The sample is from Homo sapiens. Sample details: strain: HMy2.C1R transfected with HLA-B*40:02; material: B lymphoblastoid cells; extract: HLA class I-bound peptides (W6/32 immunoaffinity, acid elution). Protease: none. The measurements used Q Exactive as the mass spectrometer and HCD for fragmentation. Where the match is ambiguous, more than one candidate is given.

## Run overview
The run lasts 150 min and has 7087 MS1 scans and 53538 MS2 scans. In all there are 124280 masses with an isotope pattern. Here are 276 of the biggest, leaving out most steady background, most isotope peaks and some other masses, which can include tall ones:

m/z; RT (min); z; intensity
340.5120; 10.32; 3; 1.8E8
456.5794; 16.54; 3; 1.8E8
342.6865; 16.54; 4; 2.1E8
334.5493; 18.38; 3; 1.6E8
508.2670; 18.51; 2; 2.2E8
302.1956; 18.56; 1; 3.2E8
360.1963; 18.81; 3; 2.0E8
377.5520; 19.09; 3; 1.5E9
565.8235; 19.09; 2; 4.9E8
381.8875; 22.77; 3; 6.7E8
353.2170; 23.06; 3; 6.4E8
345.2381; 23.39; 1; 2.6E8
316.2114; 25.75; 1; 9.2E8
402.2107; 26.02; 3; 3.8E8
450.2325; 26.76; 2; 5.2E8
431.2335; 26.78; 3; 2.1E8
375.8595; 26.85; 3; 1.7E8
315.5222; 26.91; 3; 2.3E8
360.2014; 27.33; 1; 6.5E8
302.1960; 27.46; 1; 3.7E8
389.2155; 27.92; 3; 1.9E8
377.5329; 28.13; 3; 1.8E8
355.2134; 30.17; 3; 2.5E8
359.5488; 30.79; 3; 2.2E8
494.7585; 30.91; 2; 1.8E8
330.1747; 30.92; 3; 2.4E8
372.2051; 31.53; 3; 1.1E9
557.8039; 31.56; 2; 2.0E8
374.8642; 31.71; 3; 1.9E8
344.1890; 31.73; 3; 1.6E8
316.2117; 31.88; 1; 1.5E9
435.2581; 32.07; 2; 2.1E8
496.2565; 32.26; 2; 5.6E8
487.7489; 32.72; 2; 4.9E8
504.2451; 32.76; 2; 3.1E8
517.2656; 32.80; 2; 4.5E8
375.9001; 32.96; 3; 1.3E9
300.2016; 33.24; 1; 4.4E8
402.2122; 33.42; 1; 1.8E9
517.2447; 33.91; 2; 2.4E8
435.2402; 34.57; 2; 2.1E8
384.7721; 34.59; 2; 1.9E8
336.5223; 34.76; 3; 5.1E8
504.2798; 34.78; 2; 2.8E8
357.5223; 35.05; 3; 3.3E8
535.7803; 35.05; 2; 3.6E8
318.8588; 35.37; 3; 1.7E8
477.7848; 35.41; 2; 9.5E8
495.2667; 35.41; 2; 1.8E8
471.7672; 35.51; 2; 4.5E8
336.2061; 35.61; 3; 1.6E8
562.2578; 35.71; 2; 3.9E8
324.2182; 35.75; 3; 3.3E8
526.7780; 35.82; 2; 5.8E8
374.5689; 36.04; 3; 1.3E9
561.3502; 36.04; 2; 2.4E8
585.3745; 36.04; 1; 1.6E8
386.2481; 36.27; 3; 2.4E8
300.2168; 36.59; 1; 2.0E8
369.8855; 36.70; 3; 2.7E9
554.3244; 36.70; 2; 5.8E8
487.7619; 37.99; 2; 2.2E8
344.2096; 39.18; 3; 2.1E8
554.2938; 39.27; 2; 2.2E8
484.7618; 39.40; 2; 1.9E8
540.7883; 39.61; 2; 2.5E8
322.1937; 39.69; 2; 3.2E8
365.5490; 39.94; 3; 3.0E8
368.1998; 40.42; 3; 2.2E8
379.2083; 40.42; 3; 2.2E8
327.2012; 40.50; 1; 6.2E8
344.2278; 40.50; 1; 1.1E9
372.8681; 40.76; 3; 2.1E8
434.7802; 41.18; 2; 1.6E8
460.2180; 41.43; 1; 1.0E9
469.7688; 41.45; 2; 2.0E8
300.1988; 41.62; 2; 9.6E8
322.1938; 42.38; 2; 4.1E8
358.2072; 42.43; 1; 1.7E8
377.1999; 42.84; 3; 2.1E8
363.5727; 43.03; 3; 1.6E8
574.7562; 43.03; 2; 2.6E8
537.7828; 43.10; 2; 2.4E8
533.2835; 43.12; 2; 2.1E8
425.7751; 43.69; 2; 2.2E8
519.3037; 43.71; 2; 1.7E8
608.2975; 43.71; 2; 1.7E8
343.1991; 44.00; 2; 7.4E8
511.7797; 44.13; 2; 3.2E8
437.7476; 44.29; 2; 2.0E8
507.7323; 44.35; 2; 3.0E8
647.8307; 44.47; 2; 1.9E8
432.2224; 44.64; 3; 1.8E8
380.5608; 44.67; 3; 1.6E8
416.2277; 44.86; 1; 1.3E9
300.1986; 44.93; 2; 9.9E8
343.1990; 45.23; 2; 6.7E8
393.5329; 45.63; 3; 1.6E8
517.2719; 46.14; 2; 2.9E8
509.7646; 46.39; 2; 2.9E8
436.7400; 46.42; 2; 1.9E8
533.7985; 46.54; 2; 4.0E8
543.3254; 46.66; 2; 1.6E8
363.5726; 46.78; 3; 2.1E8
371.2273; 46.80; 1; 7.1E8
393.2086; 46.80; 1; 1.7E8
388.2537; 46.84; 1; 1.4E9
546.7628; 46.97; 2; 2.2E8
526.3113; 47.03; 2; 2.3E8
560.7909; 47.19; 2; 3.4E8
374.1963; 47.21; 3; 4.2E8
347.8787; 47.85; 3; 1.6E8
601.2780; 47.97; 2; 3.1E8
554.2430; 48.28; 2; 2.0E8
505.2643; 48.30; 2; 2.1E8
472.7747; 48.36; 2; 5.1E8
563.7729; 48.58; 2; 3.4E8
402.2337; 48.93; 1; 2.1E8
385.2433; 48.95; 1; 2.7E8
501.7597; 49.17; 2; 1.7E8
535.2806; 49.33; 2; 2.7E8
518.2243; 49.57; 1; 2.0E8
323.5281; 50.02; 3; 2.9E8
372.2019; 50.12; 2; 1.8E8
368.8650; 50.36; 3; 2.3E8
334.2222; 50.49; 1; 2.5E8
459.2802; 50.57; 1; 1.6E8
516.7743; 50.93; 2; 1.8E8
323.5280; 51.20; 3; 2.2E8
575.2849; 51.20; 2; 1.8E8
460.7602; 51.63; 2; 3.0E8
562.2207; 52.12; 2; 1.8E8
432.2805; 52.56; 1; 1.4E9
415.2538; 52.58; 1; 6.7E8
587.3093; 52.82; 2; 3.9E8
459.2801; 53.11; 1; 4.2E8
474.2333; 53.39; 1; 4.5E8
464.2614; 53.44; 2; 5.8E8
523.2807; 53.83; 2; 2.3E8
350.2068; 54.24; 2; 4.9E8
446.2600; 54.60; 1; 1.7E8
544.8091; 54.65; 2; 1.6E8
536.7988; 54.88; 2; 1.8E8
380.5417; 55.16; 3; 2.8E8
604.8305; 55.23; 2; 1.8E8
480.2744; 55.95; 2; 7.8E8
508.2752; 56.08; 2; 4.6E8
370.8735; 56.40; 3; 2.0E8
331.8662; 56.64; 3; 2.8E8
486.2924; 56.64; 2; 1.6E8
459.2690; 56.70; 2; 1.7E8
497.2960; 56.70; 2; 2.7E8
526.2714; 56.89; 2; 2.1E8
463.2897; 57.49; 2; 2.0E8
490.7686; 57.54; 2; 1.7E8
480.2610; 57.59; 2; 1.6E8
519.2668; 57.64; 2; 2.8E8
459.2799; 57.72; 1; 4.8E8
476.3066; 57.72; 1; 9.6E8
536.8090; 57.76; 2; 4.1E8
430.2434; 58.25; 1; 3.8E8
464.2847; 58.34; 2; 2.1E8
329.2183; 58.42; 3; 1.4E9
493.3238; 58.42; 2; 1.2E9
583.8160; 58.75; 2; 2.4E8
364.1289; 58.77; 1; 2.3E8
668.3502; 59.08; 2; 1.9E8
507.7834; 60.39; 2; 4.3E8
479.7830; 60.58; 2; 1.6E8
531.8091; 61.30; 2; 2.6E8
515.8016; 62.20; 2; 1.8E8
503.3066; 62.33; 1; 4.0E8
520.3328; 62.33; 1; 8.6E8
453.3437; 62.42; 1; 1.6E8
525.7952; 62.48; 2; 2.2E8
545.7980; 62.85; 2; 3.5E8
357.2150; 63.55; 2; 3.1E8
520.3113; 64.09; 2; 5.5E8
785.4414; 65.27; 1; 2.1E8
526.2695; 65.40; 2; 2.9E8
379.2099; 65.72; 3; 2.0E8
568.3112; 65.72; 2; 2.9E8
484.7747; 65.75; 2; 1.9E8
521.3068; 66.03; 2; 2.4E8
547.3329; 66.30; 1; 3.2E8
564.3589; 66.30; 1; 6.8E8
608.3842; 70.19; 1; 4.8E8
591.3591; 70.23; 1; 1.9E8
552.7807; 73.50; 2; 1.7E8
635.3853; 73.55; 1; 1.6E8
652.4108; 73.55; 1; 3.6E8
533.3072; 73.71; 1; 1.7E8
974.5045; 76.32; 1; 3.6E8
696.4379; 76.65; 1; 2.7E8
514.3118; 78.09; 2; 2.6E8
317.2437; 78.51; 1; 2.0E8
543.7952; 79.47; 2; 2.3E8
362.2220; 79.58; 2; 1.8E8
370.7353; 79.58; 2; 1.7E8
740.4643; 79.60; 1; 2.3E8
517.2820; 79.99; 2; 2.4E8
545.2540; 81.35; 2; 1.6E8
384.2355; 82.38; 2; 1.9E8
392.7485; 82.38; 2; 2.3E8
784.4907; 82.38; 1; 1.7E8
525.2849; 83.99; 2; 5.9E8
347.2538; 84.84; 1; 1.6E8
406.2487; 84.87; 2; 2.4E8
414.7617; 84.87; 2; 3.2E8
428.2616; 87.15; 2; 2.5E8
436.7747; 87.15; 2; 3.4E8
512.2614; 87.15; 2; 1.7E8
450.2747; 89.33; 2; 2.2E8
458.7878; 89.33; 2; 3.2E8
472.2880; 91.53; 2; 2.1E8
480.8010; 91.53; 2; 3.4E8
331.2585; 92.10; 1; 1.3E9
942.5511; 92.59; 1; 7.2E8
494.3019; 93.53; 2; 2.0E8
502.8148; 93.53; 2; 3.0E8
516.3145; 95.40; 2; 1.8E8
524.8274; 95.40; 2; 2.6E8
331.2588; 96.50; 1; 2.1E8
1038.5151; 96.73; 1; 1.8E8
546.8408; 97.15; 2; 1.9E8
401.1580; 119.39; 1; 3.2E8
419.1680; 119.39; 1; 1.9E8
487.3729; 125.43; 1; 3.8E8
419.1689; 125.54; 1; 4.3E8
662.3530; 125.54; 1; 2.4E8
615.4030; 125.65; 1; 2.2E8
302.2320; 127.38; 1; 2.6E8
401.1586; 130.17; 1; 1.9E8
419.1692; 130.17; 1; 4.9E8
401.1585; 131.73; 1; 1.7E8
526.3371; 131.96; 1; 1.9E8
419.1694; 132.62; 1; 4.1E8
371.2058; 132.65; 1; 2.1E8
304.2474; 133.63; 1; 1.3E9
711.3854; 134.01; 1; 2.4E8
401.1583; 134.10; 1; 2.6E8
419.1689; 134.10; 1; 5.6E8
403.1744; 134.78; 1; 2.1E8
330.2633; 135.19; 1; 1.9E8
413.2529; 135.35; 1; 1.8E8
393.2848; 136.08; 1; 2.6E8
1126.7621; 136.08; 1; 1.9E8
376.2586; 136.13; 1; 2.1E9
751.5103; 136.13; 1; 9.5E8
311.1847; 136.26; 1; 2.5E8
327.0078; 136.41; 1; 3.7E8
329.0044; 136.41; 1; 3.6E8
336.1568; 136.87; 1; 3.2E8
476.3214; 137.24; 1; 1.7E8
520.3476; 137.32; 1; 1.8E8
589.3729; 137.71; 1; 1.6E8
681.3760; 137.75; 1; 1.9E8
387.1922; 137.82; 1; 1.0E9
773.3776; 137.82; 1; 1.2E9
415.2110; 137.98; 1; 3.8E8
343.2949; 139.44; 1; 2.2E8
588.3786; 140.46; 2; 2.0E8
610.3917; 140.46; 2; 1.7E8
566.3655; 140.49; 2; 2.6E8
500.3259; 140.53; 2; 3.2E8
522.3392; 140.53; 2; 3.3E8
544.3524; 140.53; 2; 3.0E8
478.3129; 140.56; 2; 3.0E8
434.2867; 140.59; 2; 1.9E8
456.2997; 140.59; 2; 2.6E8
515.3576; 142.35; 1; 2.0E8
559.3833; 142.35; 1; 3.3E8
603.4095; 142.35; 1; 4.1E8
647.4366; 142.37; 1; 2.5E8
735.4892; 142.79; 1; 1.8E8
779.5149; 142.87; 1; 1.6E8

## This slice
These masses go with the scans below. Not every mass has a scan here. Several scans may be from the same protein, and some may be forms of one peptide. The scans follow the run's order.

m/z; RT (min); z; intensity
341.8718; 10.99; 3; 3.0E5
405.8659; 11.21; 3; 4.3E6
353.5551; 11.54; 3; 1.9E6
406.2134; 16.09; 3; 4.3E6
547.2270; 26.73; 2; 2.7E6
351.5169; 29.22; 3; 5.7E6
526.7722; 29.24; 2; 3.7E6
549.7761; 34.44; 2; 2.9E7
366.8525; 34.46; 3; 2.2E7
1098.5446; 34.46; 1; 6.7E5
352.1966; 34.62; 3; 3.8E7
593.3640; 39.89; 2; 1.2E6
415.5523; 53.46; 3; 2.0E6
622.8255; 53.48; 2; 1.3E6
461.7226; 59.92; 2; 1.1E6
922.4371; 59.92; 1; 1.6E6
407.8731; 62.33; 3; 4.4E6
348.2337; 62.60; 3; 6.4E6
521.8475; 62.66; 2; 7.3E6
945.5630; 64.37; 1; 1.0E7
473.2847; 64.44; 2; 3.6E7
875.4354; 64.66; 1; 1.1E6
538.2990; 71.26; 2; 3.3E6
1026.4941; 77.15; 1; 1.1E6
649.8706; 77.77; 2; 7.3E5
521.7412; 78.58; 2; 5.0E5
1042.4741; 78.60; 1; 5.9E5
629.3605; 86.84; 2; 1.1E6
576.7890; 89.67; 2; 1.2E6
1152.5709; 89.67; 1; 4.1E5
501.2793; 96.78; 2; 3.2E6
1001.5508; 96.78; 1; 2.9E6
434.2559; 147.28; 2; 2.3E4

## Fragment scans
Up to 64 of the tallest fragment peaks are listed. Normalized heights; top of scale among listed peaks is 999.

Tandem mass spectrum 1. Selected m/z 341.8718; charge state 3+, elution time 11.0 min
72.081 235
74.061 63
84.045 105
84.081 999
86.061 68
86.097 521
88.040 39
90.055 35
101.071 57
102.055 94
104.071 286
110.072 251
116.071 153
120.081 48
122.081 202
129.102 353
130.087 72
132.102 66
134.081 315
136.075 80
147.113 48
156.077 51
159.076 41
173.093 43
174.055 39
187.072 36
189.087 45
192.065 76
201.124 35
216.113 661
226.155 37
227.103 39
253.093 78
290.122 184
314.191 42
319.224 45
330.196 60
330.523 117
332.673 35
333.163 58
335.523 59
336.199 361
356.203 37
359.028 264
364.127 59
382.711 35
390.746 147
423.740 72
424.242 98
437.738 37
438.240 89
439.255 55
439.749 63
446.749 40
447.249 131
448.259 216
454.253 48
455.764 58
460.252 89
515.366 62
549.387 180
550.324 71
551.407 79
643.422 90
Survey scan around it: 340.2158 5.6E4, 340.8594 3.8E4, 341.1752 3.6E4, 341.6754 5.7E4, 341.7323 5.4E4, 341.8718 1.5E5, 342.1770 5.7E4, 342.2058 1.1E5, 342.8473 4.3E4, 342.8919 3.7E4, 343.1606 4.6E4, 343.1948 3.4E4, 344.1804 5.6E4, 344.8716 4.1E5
Fragment assignments: 132.102 = y1, 515.366 = y4, 643.422 = y5, 390.746 = y6(2+), 448.259 = y7(2+), 382.711 = b6(2+), 439.255 = y7-H2O(2+), 439.749 = y7-NH3(2+), 227.103 = b2-NH3, 336.199 = precursor-NH3(3+), 72.081 = imm. V, 84.045 = imm. Q-NH3, 84.081 = imm. K-NH3, 86.097 = imm. L/I, 88.040 = imm. D, 101.071 = imm. Q, 110.072 = imm. H
Ranking: {"KDHQVRKL": "90%"}
Source protein: Tuberin (TSC2, P49815)

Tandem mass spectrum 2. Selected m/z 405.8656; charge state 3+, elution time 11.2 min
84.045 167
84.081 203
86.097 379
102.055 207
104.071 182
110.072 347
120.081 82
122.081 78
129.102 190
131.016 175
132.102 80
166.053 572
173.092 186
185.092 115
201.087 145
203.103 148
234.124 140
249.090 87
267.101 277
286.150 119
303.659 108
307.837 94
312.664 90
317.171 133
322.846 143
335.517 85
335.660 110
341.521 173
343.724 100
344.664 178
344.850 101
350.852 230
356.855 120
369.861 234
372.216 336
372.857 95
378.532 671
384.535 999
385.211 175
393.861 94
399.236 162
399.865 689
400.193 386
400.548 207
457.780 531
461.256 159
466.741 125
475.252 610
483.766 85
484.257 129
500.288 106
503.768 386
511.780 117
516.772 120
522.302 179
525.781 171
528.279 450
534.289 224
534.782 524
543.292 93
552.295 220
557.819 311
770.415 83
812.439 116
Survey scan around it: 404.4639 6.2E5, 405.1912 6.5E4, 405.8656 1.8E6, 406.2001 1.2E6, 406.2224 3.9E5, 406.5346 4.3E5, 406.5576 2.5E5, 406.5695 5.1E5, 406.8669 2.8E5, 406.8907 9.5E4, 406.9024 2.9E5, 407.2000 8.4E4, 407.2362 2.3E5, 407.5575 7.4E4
Fragment assignments: 166.053 = y1, 267.101 = y2, 344.664 = y5(2+), 286.150 = b2, 399.236 = b3, 528.279 = b4, 812.439 = b6, 475.252 = b7(2+), 525.781 = b8(2+), 203.103 = y2-CH4SO, 249.090 = y2-H2O, 312.664 = y5-CH4SO(2+), 335.660 = y5-H2O(2+), 466.741 = b7-NH3(2+), 516.772 = b8-H2O(2+), 384.535 = precursor-CH4SO(3+), 399.865 = precursor-H2O(3+), 400.193 = precursor-NH3(3+), 84.045 = imm. E-H2O, 86.097 = imm. L/I, 102.055 = imm. E, 110.072 = imm. H
Ranking: {"REIEQRHTM[Oxidation]": "90%"}
Source protein: Heparan sulfate 2-O-sulfotransferase 1 (HS2ST1, Q7LGA3)

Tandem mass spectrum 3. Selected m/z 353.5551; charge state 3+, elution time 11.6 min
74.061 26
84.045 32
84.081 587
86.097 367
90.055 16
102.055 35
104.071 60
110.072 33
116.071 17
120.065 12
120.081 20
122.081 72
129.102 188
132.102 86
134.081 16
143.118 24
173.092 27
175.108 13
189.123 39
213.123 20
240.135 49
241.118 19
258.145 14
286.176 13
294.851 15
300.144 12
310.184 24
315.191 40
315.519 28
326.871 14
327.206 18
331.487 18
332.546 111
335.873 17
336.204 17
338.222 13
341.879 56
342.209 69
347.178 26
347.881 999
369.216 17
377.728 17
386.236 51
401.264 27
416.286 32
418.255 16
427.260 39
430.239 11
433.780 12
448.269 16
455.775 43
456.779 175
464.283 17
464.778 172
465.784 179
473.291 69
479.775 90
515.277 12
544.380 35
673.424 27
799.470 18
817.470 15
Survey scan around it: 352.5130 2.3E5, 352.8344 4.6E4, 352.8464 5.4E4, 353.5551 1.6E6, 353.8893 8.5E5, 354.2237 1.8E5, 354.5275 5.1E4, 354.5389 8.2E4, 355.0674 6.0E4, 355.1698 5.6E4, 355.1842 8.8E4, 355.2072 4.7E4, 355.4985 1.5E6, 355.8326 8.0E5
Fragment assignments: 132.102 = y1, 189.123 = y2, 416.286 = y4, 544.380 = y5, 673.424 = y6, 401.264 = y7(2+), 465.784 = y8(2+), 258.145 = b2, 386.236 = b3, 515.277 = b4, 464.283 = b8(2+), 456.779 = y8-H2O(2+), 240.135 = b2-H2O, 241.118 = b2-NH3, 369.216 = b3-NH3, 377.728 = b6-NH3(2+), 427.260 = b7-NH3(2+), 455.775 = b8-NH3(2+), 347.881 = precursor-NH3(3+), 84.045 = imm. E-H2O, 84.081 = imm. K-NH3, 86.097 = imm. L/I, 102.055 = imm. E
Ranking: {"KEKEKKVGL": "90%"}
Source protein: DDB1- and CUL4-associated factor 8 (DCAF8, Q5TAQ9)

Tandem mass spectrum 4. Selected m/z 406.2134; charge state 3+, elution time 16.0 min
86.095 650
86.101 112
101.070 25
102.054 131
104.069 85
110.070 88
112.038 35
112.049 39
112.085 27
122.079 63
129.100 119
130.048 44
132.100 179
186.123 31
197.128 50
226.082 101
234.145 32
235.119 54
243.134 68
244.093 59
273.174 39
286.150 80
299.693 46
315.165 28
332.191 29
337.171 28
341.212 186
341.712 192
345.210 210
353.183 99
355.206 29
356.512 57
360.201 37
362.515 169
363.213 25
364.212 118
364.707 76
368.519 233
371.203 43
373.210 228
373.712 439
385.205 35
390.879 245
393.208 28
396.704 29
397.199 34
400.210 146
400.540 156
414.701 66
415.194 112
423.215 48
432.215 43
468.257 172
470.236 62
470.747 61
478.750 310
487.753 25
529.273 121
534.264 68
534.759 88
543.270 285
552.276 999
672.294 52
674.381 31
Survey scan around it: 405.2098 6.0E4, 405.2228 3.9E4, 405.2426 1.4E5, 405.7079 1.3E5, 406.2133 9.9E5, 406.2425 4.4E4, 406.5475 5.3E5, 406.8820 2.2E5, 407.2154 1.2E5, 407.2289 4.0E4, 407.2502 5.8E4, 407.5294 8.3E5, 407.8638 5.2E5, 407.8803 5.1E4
Fragment assignments: 132.100 = y1, 273.174 = y4(2+), 674.381 = y5, 286.150 = b2, 415.194 = b3, 672.294 = b5, 414.701 = b6(2+), 478.750 = b7(2+), 543.270 = b8(2+), 243.134 = y2-H2O, 393.208 = y6-NH3(2+), 470.236 = b7-NH3(2+), 534.264 = b8-H2O(2+), 534.759 = b8-NH3(2+), 400.210 = precursor-H2O(3+), 400.540 = precursor-NH3(3+), 86.095 = imm. L/I, 101.070 = imm. Q, 102.054 = imm. E, 112.085 = imm. R-NH3
Ranking: {"REEQERKEL": "99%"}
Source protein: Transcription initiation factor TFIID subunit 1 (TAF1, P21675)

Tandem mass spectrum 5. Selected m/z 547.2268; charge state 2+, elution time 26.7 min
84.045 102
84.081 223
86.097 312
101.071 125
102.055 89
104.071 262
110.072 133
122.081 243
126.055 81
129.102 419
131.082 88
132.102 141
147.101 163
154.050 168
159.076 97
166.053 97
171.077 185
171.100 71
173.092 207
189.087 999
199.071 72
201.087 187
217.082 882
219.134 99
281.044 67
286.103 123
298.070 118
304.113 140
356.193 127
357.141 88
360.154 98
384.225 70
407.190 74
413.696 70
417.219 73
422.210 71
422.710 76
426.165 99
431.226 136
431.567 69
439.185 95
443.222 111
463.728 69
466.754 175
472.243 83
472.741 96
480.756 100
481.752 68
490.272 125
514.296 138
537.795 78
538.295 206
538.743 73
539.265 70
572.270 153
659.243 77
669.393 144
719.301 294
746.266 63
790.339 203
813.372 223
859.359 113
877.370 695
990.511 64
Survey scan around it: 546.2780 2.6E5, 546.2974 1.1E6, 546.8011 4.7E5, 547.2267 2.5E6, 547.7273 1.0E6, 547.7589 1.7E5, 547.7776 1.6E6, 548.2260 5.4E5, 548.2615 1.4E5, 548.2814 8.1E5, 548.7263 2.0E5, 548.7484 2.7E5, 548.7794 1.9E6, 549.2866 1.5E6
Fragment assignments: 132.102 = y1, 219.134 = y2, 356.193 = y3, 443.222 = y4, 572.270 = y5, 719.301 = y6, 360.154 = y6(2+), 790.339 = y7, 877.370 = y8, 439.185 = y8(2+), 217.082 = b2, 304.113 = b3, 813.372 = y8-CH4SO, 859.359 = y8-H2O, 407.190 = y8-CH4SO(2+), 199.071 = b2-H2O, 286.103 = b3-H2O, 357.141 = b4-H2O, 189.087 = a2, 131.082 = internal SA-CO, 159.076 = internal SA, 84.045 = imm. E-H2O, 86.097 = imm. L/I, 102.055 = imm. E, 110.072 = imm. H
Ranking: {"SESAM[Oxidation]ESHSL": "99%"}
Source protein: Ankyrin repeat domain-containing protein 46 (ANKRD46, Q86W74)

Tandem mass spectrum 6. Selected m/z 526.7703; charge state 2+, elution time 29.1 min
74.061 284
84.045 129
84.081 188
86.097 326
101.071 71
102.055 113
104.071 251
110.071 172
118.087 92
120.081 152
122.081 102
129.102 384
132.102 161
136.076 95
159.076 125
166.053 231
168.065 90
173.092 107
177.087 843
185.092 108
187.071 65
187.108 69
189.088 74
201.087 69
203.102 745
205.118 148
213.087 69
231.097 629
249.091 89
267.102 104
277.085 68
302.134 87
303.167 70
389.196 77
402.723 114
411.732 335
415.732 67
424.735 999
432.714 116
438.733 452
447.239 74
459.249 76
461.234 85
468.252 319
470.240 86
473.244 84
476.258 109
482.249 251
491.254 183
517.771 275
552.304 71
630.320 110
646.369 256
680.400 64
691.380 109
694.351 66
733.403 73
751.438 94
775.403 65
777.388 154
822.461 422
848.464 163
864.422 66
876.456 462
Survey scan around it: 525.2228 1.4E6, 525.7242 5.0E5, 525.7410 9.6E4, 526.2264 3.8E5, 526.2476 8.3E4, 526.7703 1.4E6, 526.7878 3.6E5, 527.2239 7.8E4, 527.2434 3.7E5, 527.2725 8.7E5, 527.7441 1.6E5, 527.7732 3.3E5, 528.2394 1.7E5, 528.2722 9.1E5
Fragment assignments: 177.087 = y2, 694.351 = y6, 231.097 = b2, 630.320 = b5, 777.388 = b6, 389.196 = b6(2+), 876.456 = b7, 438.733 = b7(2+), 482.249 = b8(2+), 159.076 = y2-H2O, 402.723 = y7-H2O(2+), 213.087 = b2-H2O, 473.244 = b8-H2O(2+), 74.061 = a1, 203.102 = a2, 848.464 = a7, 517.771 = precursor-H2O(2+), 187.108 = internal VS, 84.045 = imm. E-H2O, 84.081 = imm. K-NH3, 102.055 = imm. E, 120.081 = imm. F
Ranking: {"TEKRDFVSA": "99%"}
Source protein: H(+)/Cl(-) exchange transporter 7 (CLCN7, P51798)
Probably co-isolated: TEAAKKEYL/2 at m/z 526.79, with 132.102 = y1, 302.134 = b3, 552.304 = y4, 680.400 = y5, 751.438 = y6

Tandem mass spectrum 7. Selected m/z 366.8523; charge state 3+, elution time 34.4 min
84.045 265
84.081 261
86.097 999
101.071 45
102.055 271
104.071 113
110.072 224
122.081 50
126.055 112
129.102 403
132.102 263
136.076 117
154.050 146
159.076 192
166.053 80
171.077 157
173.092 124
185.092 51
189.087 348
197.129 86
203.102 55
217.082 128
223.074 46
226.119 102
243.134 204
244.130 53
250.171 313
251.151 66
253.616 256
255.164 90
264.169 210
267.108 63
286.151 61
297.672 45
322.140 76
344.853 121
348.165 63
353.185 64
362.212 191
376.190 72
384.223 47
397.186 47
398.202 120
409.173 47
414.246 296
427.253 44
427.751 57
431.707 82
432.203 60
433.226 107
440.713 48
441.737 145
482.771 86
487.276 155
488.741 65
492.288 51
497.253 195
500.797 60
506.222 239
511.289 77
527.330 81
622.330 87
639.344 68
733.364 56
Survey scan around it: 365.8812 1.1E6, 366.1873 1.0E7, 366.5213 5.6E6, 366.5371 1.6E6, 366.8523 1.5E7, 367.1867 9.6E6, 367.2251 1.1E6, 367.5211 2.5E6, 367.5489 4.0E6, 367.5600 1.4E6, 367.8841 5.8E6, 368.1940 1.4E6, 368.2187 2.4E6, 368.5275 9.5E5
Fragment assignments: 132.102 = y1, 398.202 = y3, 511.289 = y4, 639.344 = y5, 384.223 = y6(2+), 441.737 = y7(2+), 217.082 = b2, 243.134 = y2-H2O, 433.226 = y7-NH3(2+), 497.253 = y8-H2O(2+), 189.087 = a2, 84.045 = imm. E-H2O, 84.081 = imm. K-NH3, 86.097 = imm. L/I, 101.071 = imm. Q, 102.055 = imm. E, 110.072 = imm. H
Ranking: {"SEDKQLHEL": "99%"}
Source protein: Unconventional myosin-Ig (MYO1G, B0I1T2)

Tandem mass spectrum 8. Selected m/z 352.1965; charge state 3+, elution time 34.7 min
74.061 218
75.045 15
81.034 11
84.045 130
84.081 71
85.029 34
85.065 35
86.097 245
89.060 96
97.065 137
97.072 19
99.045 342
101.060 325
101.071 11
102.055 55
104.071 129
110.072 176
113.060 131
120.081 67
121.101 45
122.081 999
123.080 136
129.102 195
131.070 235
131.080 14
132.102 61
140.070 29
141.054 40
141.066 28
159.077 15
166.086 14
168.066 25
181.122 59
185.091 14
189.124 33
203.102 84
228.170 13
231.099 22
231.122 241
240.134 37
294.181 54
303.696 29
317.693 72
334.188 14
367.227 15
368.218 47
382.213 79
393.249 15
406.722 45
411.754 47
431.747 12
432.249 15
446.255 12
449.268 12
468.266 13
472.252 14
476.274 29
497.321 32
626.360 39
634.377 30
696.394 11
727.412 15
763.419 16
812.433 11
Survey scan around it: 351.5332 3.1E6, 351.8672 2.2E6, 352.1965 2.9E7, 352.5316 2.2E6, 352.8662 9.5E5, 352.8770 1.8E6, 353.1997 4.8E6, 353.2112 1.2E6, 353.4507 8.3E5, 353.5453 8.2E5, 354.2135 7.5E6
Fragment assignments: 166.086 = y1, 294.181 = y2, 393.249 = y3, 696.394 = y6, 231.099 = b2, 468.266 = y8-H2O(2+), 74.061 = a1, 203.102 = a2, 84.045 = imm. E-H2O, 84.081 = imm. K-NH3, 102.055 = imm. E, 120.081 = imm. F
Ranking: {"TEKTTTVKF": "90%"}
Source protein: Programmed cell death protein 5 (PDCD5, O14737)

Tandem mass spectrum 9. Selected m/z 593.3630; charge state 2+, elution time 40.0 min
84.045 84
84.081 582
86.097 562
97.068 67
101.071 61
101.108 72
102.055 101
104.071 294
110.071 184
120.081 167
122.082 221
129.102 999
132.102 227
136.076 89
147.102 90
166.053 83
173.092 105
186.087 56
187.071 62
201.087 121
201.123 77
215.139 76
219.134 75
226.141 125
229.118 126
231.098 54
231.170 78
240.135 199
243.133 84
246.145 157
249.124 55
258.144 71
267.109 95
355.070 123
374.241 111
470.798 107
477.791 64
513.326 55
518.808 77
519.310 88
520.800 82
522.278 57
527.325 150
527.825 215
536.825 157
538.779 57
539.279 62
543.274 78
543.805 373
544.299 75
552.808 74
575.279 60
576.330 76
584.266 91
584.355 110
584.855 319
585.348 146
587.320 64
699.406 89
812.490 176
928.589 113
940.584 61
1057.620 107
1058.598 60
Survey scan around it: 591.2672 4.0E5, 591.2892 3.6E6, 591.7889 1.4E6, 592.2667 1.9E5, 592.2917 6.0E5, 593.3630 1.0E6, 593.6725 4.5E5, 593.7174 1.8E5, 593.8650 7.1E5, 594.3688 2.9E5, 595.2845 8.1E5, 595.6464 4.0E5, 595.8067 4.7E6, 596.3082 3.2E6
Fragment assignments: 132.102 = y1, 246.145 = y2, 374.241 = y3, 928.589 = y8, 1057.620 = y9, 258.144 = b2, 699.406 = b6, 812.490 = b7, 940.584 = b8, 470.798 = b8(2+), 527.825 = b9(2+), 229.118 = y2-NH3, 520.800 = y9-NH3(2+), 240.135 = b2-H2O, 518.808 = b9-H2O(2+), 519.310 = b9-NH3(2+), 101.108 = a1, 584.355 = precursor-H2O(2+), 584.855 = precursor-NH3(2+), 84.045 = imm. E-H2O, 84.081 = imm. K-NH3, 86.097 = imm. L/I, 102.055 = imm. E
Ranking: {"KEAEKIIKNL": "60%", "KELQISLKQV": "30%", "KEVVKVEKNL": "10%"}
Source protein: Tumor necrosis factor alpha-induced protein 8 (TNFAIP8, O95379), if the peptide is right

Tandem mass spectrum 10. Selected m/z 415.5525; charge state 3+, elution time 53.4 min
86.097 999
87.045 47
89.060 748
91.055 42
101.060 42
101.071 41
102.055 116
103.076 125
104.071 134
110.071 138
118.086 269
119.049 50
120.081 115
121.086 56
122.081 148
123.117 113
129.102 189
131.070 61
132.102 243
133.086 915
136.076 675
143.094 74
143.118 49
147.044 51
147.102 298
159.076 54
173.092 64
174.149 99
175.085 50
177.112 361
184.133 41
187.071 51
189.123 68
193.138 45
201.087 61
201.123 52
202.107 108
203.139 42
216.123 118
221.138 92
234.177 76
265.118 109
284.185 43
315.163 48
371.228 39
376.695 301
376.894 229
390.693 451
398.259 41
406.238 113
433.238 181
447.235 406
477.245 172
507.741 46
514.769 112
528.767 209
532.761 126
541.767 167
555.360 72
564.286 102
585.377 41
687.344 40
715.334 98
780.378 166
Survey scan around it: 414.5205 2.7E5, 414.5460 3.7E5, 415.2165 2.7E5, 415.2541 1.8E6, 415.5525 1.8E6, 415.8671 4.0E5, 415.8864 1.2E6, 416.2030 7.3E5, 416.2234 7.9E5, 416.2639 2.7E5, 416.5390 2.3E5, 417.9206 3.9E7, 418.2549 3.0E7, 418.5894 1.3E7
Fragment assignments: 118.086 = y1, 189.123 = y2, 780.378 = b6, 390.693 = b6(2+), 447.235 = b7(2+), 528.767 = b8(2+), 564.286 = b9(2+), 265.118 = a2, 86.097 = imm. L/I, 102.055 = imm. E, 110.071 = imm. H, 136.076 = imm. Y
Ranking: {"YERPPHLYAV": "90%"}
Source protein: Unconventional myosin-Ig (MYO1G, B0I1T2)

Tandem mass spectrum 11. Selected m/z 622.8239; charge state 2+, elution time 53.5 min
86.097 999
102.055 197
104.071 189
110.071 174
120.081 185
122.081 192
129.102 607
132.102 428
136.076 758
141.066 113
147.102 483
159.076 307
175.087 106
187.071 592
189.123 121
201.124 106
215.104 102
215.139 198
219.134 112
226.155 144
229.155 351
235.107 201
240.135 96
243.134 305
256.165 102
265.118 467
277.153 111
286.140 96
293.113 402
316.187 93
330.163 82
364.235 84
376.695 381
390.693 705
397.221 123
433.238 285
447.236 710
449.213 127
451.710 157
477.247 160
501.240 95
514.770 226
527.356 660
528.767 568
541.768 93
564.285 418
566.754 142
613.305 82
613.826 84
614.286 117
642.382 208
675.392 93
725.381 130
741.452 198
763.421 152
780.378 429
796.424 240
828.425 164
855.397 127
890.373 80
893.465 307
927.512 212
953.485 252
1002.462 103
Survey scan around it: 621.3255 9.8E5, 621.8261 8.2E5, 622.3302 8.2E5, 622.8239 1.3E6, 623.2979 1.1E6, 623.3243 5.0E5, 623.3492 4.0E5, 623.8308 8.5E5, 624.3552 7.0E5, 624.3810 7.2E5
Same neutral mass as scan 10, at another charge and at about the same time. The peaks in common include scan 10's b6, b6(2+), b7(2+), b8(2+), b9(2+) and y2.
Fragment assignments: 189.123 = y2, 293.113 = b2, 449.213 = b3, 780.378 = b6, 390.693 = b6(2+), 893.465 = b7, 447.236 = b7(2+), 528.767 = b8(2+), 564.285 = b9(2+), 265.118 = a2, 86.097 = imm. L/I, 102.055 = imm. E, 110.071 = imm. H, 136.076 = imm. Y
Ranking: {"YERPPHLYAV": "99%"}
Source protein: Unconventional myosin-Ig (MYO1G, B0I1T2)

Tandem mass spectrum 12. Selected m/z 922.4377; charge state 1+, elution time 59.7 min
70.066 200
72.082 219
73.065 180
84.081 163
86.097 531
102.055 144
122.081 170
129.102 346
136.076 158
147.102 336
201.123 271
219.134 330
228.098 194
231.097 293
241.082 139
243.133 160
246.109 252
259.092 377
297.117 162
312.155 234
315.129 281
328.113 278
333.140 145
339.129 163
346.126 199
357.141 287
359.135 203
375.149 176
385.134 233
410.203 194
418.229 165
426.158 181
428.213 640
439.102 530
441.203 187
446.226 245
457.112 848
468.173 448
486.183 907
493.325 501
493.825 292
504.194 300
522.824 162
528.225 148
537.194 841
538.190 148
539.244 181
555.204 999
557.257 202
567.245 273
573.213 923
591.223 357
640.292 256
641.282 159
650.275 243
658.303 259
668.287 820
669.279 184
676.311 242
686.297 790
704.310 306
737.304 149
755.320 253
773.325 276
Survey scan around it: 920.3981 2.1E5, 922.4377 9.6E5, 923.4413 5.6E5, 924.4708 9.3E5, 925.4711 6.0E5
Fragment assignments: 219.134 = y2, 259.092 = b2, 346.126 = b3, 504.194 = b5, 591.223 = b6, 704.310 = b7, 201.123 = y2-H2O, 385.134 = b4-H2O, 486.183 = b5-H2O, 573.213 = b6-H2O, 686.297 = b7-H2O, 773.325 = b8-H2O, 102.055 = a1, 231.097 = a2, 676.311 = a7, 228.098 = internal SGT-H2O, 246.109 = internal SGT, 333.140 = internal SGTS, 375.149 = internal ESGT, 86.097 = imm. L/I
Ranking: {"EESGTSISL": "99%"}
Source protein: Adrenocortical dysplasia protein homolog (ACD, Q96AP0)

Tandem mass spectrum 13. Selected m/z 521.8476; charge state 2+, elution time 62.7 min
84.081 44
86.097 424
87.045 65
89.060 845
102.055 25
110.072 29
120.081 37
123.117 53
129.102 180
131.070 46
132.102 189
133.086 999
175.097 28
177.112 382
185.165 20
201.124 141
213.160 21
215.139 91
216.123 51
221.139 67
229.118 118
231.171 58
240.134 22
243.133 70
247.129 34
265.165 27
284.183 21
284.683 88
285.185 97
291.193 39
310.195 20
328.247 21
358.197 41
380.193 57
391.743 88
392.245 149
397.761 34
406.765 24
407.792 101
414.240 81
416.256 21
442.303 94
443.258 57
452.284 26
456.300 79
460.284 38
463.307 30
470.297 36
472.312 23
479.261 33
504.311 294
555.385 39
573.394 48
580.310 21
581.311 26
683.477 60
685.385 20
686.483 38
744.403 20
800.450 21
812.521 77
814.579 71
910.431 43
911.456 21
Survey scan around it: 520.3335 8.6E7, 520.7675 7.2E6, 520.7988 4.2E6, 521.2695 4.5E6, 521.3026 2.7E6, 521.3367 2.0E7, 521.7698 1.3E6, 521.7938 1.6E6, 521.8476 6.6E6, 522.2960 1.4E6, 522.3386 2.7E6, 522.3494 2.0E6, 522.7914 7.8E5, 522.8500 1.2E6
Fragment assignments: 132.102 = y1, 231.171 = y2, 573.394 = y5, 686.483 = y6, 814.579 = y7, 407.792 = y7(2+), 472.312 = y8(2+), 229.118 = b2, 470.297 = b4, 812.521 = b7, 406.765 = b7(2+), 456.300 = b8(2+), 213.160 = y2-H2O, 555.385 = y5-H2O, 463.307 = y8-H2O(2+), 452.284 = b4-H2O, 397.761 = b7-H2O(2+), 201.124 = a2, 442.303 = a4, 84.081 = imm. K-NH3, 86.097 = imm. L/I, 102.055 = imm. E
Ranking: {"VEKLTKLVL": "98%"}
Source protein: Exocyst complex component 2 (EXOC2, Q96KP1)

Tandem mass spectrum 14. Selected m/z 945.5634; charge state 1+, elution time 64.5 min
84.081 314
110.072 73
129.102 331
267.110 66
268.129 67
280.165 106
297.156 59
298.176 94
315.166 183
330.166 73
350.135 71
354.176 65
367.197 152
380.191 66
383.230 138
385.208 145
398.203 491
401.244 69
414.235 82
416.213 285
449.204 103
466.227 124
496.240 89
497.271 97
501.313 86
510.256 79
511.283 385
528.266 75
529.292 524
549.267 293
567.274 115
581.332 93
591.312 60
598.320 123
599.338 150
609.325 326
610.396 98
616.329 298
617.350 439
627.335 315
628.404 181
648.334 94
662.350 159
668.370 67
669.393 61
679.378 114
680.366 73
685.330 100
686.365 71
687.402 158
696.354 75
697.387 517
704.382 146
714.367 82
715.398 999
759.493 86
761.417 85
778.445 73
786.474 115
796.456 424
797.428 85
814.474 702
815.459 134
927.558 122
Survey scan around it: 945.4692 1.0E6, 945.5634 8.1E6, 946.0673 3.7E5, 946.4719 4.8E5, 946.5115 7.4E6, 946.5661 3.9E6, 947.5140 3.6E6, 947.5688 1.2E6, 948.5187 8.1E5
Fragment assignments: 759.493 = y7, 315.166 = b3, 416.213 = b4, 616.329 = b6, 715.398 = b7, 814.474 = b8, 398.203 = b4-H2O, 511.283 = b5-H2O, 598.320 = b6-H2O, 697.387 = b7-H2O, 796.456 = b8-H2O, 687.402 = a7, 786.474 = a8, 927.558 = precursor-H2O, 84.081 = imm. K-NH3
Ranking: {"GEKTISVVL": "99%"}
Source protein: DNA repair protein XRCC1 (XRCC1, P18887)

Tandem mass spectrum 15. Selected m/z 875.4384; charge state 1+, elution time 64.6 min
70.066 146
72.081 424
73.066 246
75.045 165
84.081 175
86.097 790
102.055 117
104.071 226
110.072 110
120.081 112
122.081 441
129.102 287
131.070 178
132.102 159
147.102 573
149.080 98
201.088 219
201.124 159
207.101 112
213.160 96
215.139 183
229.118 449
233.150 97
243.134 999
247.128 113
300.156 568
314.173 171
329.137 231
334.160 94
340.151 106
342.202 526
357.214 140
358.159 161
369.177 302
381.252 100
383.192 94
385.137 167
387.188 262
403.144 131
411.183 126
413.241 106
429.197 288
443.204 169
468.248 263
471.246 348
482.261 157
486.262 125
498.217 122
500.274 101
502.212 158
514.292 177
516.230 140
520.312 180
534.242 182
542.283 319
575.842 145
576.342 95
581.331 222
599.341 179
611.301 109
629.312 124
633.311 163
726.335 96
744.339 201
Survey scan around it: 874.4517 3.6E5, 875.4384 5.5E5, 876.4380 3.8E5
Fragment assignments: 132.102 = y1, 247.128 = y2, 334.160 = y3, 534.242 = y5, 633.311 = y6, 243.134 = b2, 342.202 = b3, 471.246 = b4, 542.283 = b5, 629.312 = b6, 744.339 = b7, 229.118 = y2-H2O, 387.188 = y4-H2O, 516.230 = y5-H2O, 611.301 = b6-H2O, 726.335 = b7-H2O, 215.139 = a2, 300.156 = internal VEA, 340.151 = internal EVE-H2O, 358.159 = internal EVE, 403.144 = internal EASD, 429.197 = internal EVEA, 72.081 = imm. V, 86.097 = imm. L/I, 102.055 = imm. E
Ranking: {"IEVEASDL": "99%"}
Source protein: DDB1- and CUL4-associated factor 8 (DCAF8, Q5TAQ9)

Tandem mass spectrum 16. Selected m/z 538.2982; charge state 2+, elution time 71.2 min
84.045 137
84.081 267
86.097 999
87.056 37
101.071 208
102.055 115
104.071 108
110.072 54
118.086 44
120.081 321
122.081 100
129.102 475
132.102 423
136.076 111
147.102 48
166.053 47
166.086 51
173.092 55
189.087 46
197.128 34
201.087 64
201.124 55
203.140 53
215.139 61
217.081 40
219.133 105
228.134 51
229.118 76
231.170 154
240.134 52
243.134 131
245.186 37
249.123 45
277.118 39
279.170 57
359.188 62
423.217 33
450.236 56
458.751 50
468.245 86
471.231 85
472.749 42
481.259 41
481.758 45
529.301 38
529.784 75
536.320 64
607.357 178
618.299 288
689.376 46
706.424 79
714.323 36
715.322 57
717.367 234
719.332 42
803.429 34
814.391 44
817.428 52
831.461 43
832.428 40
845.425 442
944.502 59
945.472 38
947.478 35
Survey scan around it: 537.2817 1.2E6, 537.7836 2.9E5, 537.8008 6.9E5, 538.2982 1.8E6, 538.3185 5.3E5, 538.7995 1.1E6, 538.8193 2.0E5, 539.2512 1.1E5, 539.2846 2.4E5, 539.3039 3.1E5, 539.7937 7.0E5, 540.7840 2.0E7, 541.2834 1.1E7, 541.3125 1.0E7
Fragment assignments: 132.102 = y1, 231.170 = y2, 471.231 = b4, 618.299 = b5, 717.367 = b6, 359.188 = b6(2+), 845.425 = b7, 423.217 = b7(2+), 944.502 = b8, 472.749 = b8(2+), 689.376 = a6, 817.428 = a7, 529.784 = precursor-NH3(2+), 228.134 = internal VQ, 84.045 = imm. Q-NH3, 86.097 = imm. L/I, 101.071 = imm. Q, 120.081 = imm. F
Ranking: {"RQADFVQVL": "80%", "KETFKYFL": "15%"}

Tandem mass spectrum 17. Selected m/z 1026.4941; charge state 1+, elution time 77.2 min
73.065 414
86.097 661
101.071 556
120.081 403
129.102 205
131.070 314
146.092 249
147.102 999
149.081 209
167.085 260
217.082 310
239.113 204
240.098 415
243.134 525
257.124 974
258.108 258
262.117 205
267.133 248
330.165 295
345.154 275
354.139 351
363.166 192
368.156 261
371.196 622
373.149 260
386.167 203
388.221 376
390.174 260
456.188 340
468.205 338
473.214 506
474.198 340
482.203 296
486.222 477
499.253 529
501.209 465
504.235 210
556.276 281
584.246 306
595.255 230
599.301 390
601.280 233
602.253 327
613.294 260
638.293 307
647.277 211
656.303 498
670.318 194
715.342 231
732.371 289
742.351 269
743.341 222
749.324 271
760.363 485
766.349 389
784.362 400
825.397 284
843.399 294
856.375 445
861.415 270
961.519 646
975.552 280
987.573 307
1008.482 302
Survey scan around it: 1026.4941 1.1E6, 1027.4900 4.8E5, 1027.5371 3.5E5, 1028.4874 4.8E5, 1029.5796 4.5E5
Fragment assignments: 267.133 = y2, 656.303 = y6, 784.362 = y7, 243.134 = b2, 371.196 = b3, 499.253 = b4, 556.276 = b5, 613.294 = b6, 760.363 = b7, 861.415 = b8, 638.293 = y6-H2O, 766.349 = y7-H2O, 742.351 = b7-H2O, 743.341 = b7-NH3, 843.399 = b8-H2O, 732.371 = a7, 1008.482 = precursor-H2O, 262.117 = internal GGF, 363.166 = internal GGFT, 368.156 = internal EQQ-H2O, 386.167 = internal EQQ, 86.097 = imm. L/I, 101.071 = imm. Q, 120.081 = imm. F
Ranking: {"IEQQGGFTF": "99%"}
Source protein: Importin-8 (IPO8, O15397)

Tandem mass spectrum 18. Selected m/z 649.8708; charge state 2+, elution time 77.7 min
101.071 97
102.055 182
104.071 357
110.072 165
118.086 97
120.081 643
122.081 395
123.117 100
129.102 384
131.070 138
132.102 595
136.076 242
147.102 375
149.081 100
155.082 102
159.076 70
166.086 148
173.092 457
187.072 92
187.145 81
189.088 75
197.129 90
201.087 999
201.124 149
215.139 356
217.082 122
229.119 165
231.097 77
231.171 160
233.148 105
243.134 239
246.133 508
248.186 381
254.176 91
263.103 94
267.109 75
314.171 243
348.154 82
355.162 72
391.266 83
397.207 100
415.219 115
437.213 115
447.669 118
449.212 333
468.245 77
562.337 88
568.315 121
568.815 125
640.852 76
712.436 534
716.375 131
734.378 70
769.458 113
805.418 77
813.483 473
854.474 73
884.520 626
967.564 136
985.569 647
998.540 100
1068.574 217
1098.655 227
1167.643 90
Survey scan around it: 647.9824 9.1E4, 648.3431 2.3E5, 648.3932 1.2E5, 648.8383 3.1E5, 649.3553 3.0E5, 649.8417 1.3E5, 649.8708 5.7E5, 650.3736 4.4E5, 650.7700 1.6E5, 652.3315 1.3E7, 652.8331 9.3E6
Fragment assignments: 132.102 = y1, 231.171 = y2, 712.436 = y6, 813.483 = y7, 884.520 = y8, 985.569 = y9, 1098.655 = y10, 201.087 = b2, 314.171 = b3, 415.219 = b4, 1068.574 = b10, 1167.643 = b11, 967.564 = y9-H2O, 397.207 = b4-H2O, 468.245 = b5-H2O, 173.092 = a2, 187.145 = internal LT-CO, 197.129 = internal LT-H2O, 201.124 = internal DL-CO, 215.139 = internal LT, 229.119 = internal DL, 243.134 = internal EL, 102.055 = imm. E
Ranking: {"AELTATPRDLVL": "99%"}
Source protein: Unconventional myosin-Ig (MYO1G, B0I1T2)

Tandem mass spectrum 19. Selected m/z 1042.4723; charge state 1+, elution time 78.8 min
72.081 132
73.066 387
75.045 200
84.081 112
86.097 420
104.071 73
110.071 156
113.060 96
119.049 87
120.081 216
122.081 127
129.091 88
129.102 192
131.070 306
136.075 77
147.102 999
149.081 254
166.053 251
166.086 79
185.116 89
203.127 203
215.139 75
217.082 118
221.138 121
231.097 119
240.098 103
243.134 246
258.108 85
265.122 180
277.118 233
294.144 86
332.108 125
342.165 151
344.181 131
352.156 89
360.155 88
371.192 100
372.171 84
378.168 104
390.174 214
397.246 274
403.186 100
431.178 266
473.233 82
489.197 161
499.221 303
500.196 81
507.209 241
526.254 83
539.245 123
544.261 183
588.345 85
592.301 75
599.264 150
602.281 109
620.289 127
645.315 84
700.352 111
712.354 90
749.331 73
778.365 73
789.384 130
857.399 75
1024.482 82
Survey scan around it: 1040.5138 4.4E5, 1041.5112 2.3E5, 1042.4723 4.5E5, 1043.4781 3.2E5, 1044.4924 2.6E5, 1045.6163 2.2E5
Fragment assignments: 166.053 = y1, 265.122 = y2, 352.156 = y3, 499.221 = y4, 217.082 = b2, 332.108 = b3, 431.178 = b4, 544.261 = b5, 778.365 = b7, 526.254 = b5-H2O, 403.186 = a4, 72.081 = imm. V, 86.097 = imm. L/I, 120.081 = imm. F
Ranking: {"SEDVIFSVM[Oxidation]": "98%"}
Source protein: Importin-8 (IPO8, O15397)
Probably co-isolated: FETEIEQF/1 at m/z 1042.47, with 166.086 = y1, 277.118 = b2, 294.144 = y2, 378.168 = b3, 507.209 = b4, 620.289 = b5, 749.331 = b6

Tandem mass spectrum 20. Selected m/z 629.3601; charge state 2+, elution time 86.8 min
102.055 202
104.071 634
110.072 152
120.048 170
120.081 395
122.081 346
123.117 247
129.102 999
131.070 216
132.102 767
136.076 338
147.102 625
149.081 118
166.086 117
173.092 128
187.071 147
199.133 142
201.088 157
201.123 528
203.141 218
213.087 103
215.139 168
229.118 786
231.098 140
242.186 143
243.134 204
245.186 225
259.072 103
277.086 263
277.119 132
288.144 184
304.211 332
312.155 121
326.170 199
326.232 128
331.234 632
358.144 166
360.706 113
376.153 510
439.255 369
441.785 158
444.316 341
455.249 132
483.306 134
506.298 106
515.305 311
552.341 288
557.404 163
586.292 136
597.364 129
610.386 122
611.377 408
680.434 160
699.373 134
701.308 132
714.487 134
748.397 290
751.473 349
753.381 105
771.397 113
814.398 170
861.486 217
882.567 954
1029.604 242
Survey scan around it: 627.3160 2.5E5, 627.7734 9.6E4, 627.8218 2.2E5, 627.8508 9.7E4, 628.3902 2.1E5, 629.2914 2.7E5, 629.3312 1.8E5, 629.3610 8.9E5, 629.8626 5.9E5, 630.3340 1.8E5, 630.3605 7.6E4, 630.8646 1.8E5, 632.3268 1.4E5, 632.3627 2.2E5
Fragment assignments: 132.102 = y1, 203.141 = y2, 331.234 = y3, 444.316 = y4, 557.404 = y5, 882.567 = y8, 441.785 = y8(2+), 1029.604 = y9, 515.305 = y9(2+), 229.118 = b2, 376.153 = b3, 701.308 = b6, 814.398 = b7, 483.306 = y9-CH4SO(2+), 506.298 = y9-H2O(2+), 312.155 = b3-CH4SO, 358.144 = b3-H2O, 201.123 = a2, 597.364 = precursor-CH4SO(2+), 326.170 = internal PDI, 439.255 = internal PDII, 552.341 = internal PDIII, 680.434 = internal PDIIIK, 102.055 = imm. E
Ranking: {"VEM[Oxidation]PDIIIKAL": "99%"}
Source protein: Tuberin (TSC2, P49815)

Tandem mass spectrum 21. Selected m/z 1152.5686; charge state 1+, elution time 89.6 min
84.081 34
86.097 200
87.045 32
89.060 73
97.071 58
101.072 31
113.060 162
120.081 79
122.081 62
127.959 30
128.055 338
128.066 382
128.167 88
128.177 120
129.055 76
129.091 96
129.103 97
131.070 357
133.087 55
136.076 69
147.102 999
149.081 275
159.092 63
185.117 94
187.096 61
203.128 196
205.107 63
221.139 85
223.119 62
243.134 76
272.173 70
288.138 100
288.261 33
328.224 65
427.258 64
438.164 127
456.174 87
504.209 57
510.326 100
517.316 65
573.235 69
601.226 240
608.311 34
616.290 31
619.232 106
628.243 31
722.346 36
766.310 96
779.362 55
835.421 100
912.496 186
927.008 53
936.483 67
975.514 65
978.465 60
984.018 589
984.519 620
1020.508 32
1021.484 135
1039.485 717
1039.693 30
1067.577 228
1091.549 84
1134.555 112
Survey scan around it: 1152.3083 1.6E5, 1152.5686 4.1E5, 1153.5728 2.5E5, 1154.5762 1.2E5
Fragment assignments: 912.496 = y7, 456.174 = b4, 619.232 = b5, 766.310 = b6, 1021.484 = b8, 517.316 = y4-NH3, 438.164 = b4-H2O, 601.226 = b5-H2O, 1134.555 = precursor-H2O, 86.097 = imm. L/I, 101.072 = imm. Q, 120.081 = imm. F, 136.076 = imm. Y
Ranking: {"[Gln->pyro-Glu]-QEQSYFVRL": "99%"}
Source protein: Perilipin-3 (PLIN3, O60664)

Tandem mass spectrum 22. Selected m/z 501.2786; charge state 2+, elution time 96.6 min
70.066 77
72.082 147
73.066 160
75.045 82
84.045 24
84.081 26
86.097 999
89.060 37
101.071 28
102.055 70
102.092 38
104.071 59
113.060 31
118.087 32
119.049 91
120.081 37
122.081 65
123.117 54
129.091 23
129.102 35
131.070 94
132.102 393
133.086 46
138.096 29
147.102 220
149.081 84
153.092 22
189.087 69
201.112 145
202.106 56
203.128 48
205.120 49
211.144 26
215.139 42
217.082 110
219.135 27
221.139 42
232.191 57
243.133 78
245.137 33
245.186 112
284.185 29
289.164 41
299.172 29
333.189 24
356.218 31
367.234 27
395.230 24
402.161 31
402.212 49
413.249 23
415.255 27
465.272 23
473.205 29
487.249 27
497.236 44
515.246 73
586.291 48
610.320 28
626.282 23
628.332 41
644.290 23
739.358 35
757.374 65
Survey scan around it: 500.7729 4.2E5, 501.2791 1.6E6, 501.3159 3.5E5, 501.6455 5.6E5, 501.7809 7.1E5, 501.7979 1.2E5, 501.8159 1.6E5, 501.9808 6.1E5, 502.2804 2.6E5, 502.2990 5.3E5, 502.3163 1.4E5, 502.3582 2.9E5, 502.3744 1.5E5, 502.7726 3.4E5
Fragment assignments: 132.102 = y1, 245.186 = y2, 217.082 = b2, 402.161 = b4, 515.246 = b5, 628.332 = b6, 757.374 = b7, 356.218 = y3-H2O, 497.236 = b5-H2O, 610.320 = b6-H2O, 739.358 = b7-H2O, 189.087 = a2, 487.249 = a5, 215.139 = internal IE-CO, 243.133 = internal IE, 299.172 = internal QGL, 84.045 = imm. E-H2O, 86.097 = imm. L/I, 101.071 = imm. Q, 102.055 = imm. E
Ranking: {"SEQGLIEIL": "95%", "TLNEGLELL": "5%"}
Source protein: Programmed cell death protein 5 (PDCD5, O14737)

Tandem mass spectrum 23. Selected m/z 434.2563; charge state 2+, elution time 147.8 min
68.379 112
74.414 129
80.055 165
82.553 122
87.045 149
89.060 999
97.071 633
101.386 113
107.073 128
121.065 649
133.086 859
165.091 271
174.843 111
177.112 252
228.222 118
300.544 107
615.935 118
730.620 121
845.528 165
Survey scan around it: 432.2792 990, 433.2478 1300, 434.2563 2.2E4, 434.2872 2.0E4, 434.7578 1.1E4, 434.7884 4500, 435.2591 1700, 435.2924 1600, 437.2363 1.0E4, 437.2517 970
Fragment assignments: -
Ranking: no peptide assigned

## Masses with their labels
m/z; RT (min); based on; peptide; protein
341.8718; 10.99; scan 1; KDHQVRKL; TSC2
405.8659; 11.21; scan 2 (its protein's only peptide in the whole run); REIEQRHTM[Oxidation]; HS2ST1 (rests on one peptide)
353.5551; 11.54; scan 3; KEKEKKVGL; DCAF8
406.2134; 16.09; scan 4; REEQERKEL; TAF1
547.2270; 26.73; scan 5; SESAM[Oxidation]ESHSL; ANKRD46
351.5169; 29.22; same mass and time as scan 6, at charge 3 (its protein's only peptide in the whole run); TEKRDFVSA; CLCN7 (rests on one peptide)
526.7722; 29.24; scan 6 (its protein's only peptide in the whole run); TEKRDFVSA; CLCN7 (rests on one peptide)
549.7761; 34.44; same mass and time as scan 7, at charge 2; SEDKQLHEL; MYO1G
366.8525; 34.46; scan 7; SEDKQLHEL; MYO1G
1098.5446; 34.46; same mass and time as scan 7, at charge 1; SEDKQLHEL; MYO1G
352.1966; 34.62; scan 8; TEKTTTVKF; PDCD5
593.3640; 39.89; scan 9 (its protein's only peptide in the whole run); KEAEKIIKNL (uncertain); TNFAIP8, if the peptide is right (rests on one peptide)
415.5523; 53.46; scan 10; YERPPHLYAV; MYO1G
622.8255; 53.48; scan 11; YERPPHLYAV; MYO1G
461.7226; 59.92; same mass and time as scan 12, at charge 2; EESGTSISL; ACD
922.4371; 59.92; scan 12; EESGTSISL; ACD
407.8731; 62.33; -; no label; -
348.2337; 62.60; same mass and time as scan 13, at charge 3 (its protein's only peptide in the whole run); VEKLTKLVL; EXOC2 (rests on one peptide)
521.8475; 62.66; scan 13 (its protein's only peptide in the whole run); VEKLTKLVL; EXOC2 (rests on one peptide)
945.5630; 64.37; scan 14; GEKTISVVL; XRCC1
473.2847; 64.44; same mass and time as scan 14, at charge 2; GEKTISVVL; XRCC1
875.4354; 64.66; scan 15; IEVEASDL; DCAF8
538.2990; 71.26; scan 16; RQADFVQVL (uncertain); -
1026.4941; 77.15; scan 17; IEQQGGFTF; IPO8
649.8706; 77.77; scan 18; AELTATPRDLVL; MYO1G
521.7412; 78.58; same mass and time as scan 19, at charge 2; SEDVIFSVM[Oxidation]; IPO8
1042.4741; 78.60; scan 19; SEDVIFSVM[Oxidation]; IPO8
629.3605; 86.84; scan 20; VEM[Oxidation]PDIIIKAL; TSC2
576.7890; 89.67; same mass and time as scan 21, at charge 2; [Gln->pyro-Glu]-QEQSYFVRL; PLIN3
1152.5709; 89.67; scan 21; [Gln->pyro-Glu]-QEQSYFVRL; PLIN3
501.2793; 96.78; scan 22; SEQGLIEIL; PDCD5
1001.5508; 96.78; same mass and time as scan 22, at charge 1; SEQGLIEIL; PDCD5
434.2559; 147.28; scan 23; no label; -

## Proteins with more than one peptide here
- Scans 1 and 20: 2 peptides of Tuberin (TSC2, P49815). These scans cover residues 500-507 and 813-823 of its 1807 residues.
- Scans 3 and 15: 2 peptides of DDB1- and CUL4-associated factor 8 (DCAF8, Q5TAQ9). These scans cover residues 39-46 and 326-334 of its 597 residues.
- Scans 7, 10, 11 and 18: 3 peptides of Unconventional myosin-Ig (MYO1G, B0I1T2). These scans cover residues 72-81, 211-219 and 312-323 of its 1018 residues.
- Scans 8 and 22: 2 peptides of Programmed cell death protein 5 (PDCD5, O14737). These scans cover residues 88-96 and 103-111 of its 125 residues.
- Scans 17 and 19: 2 peptides of Importin-8 (IPO8, O15397). These scans cover residues 351-359 and 1011-1019 of its 1037 residues.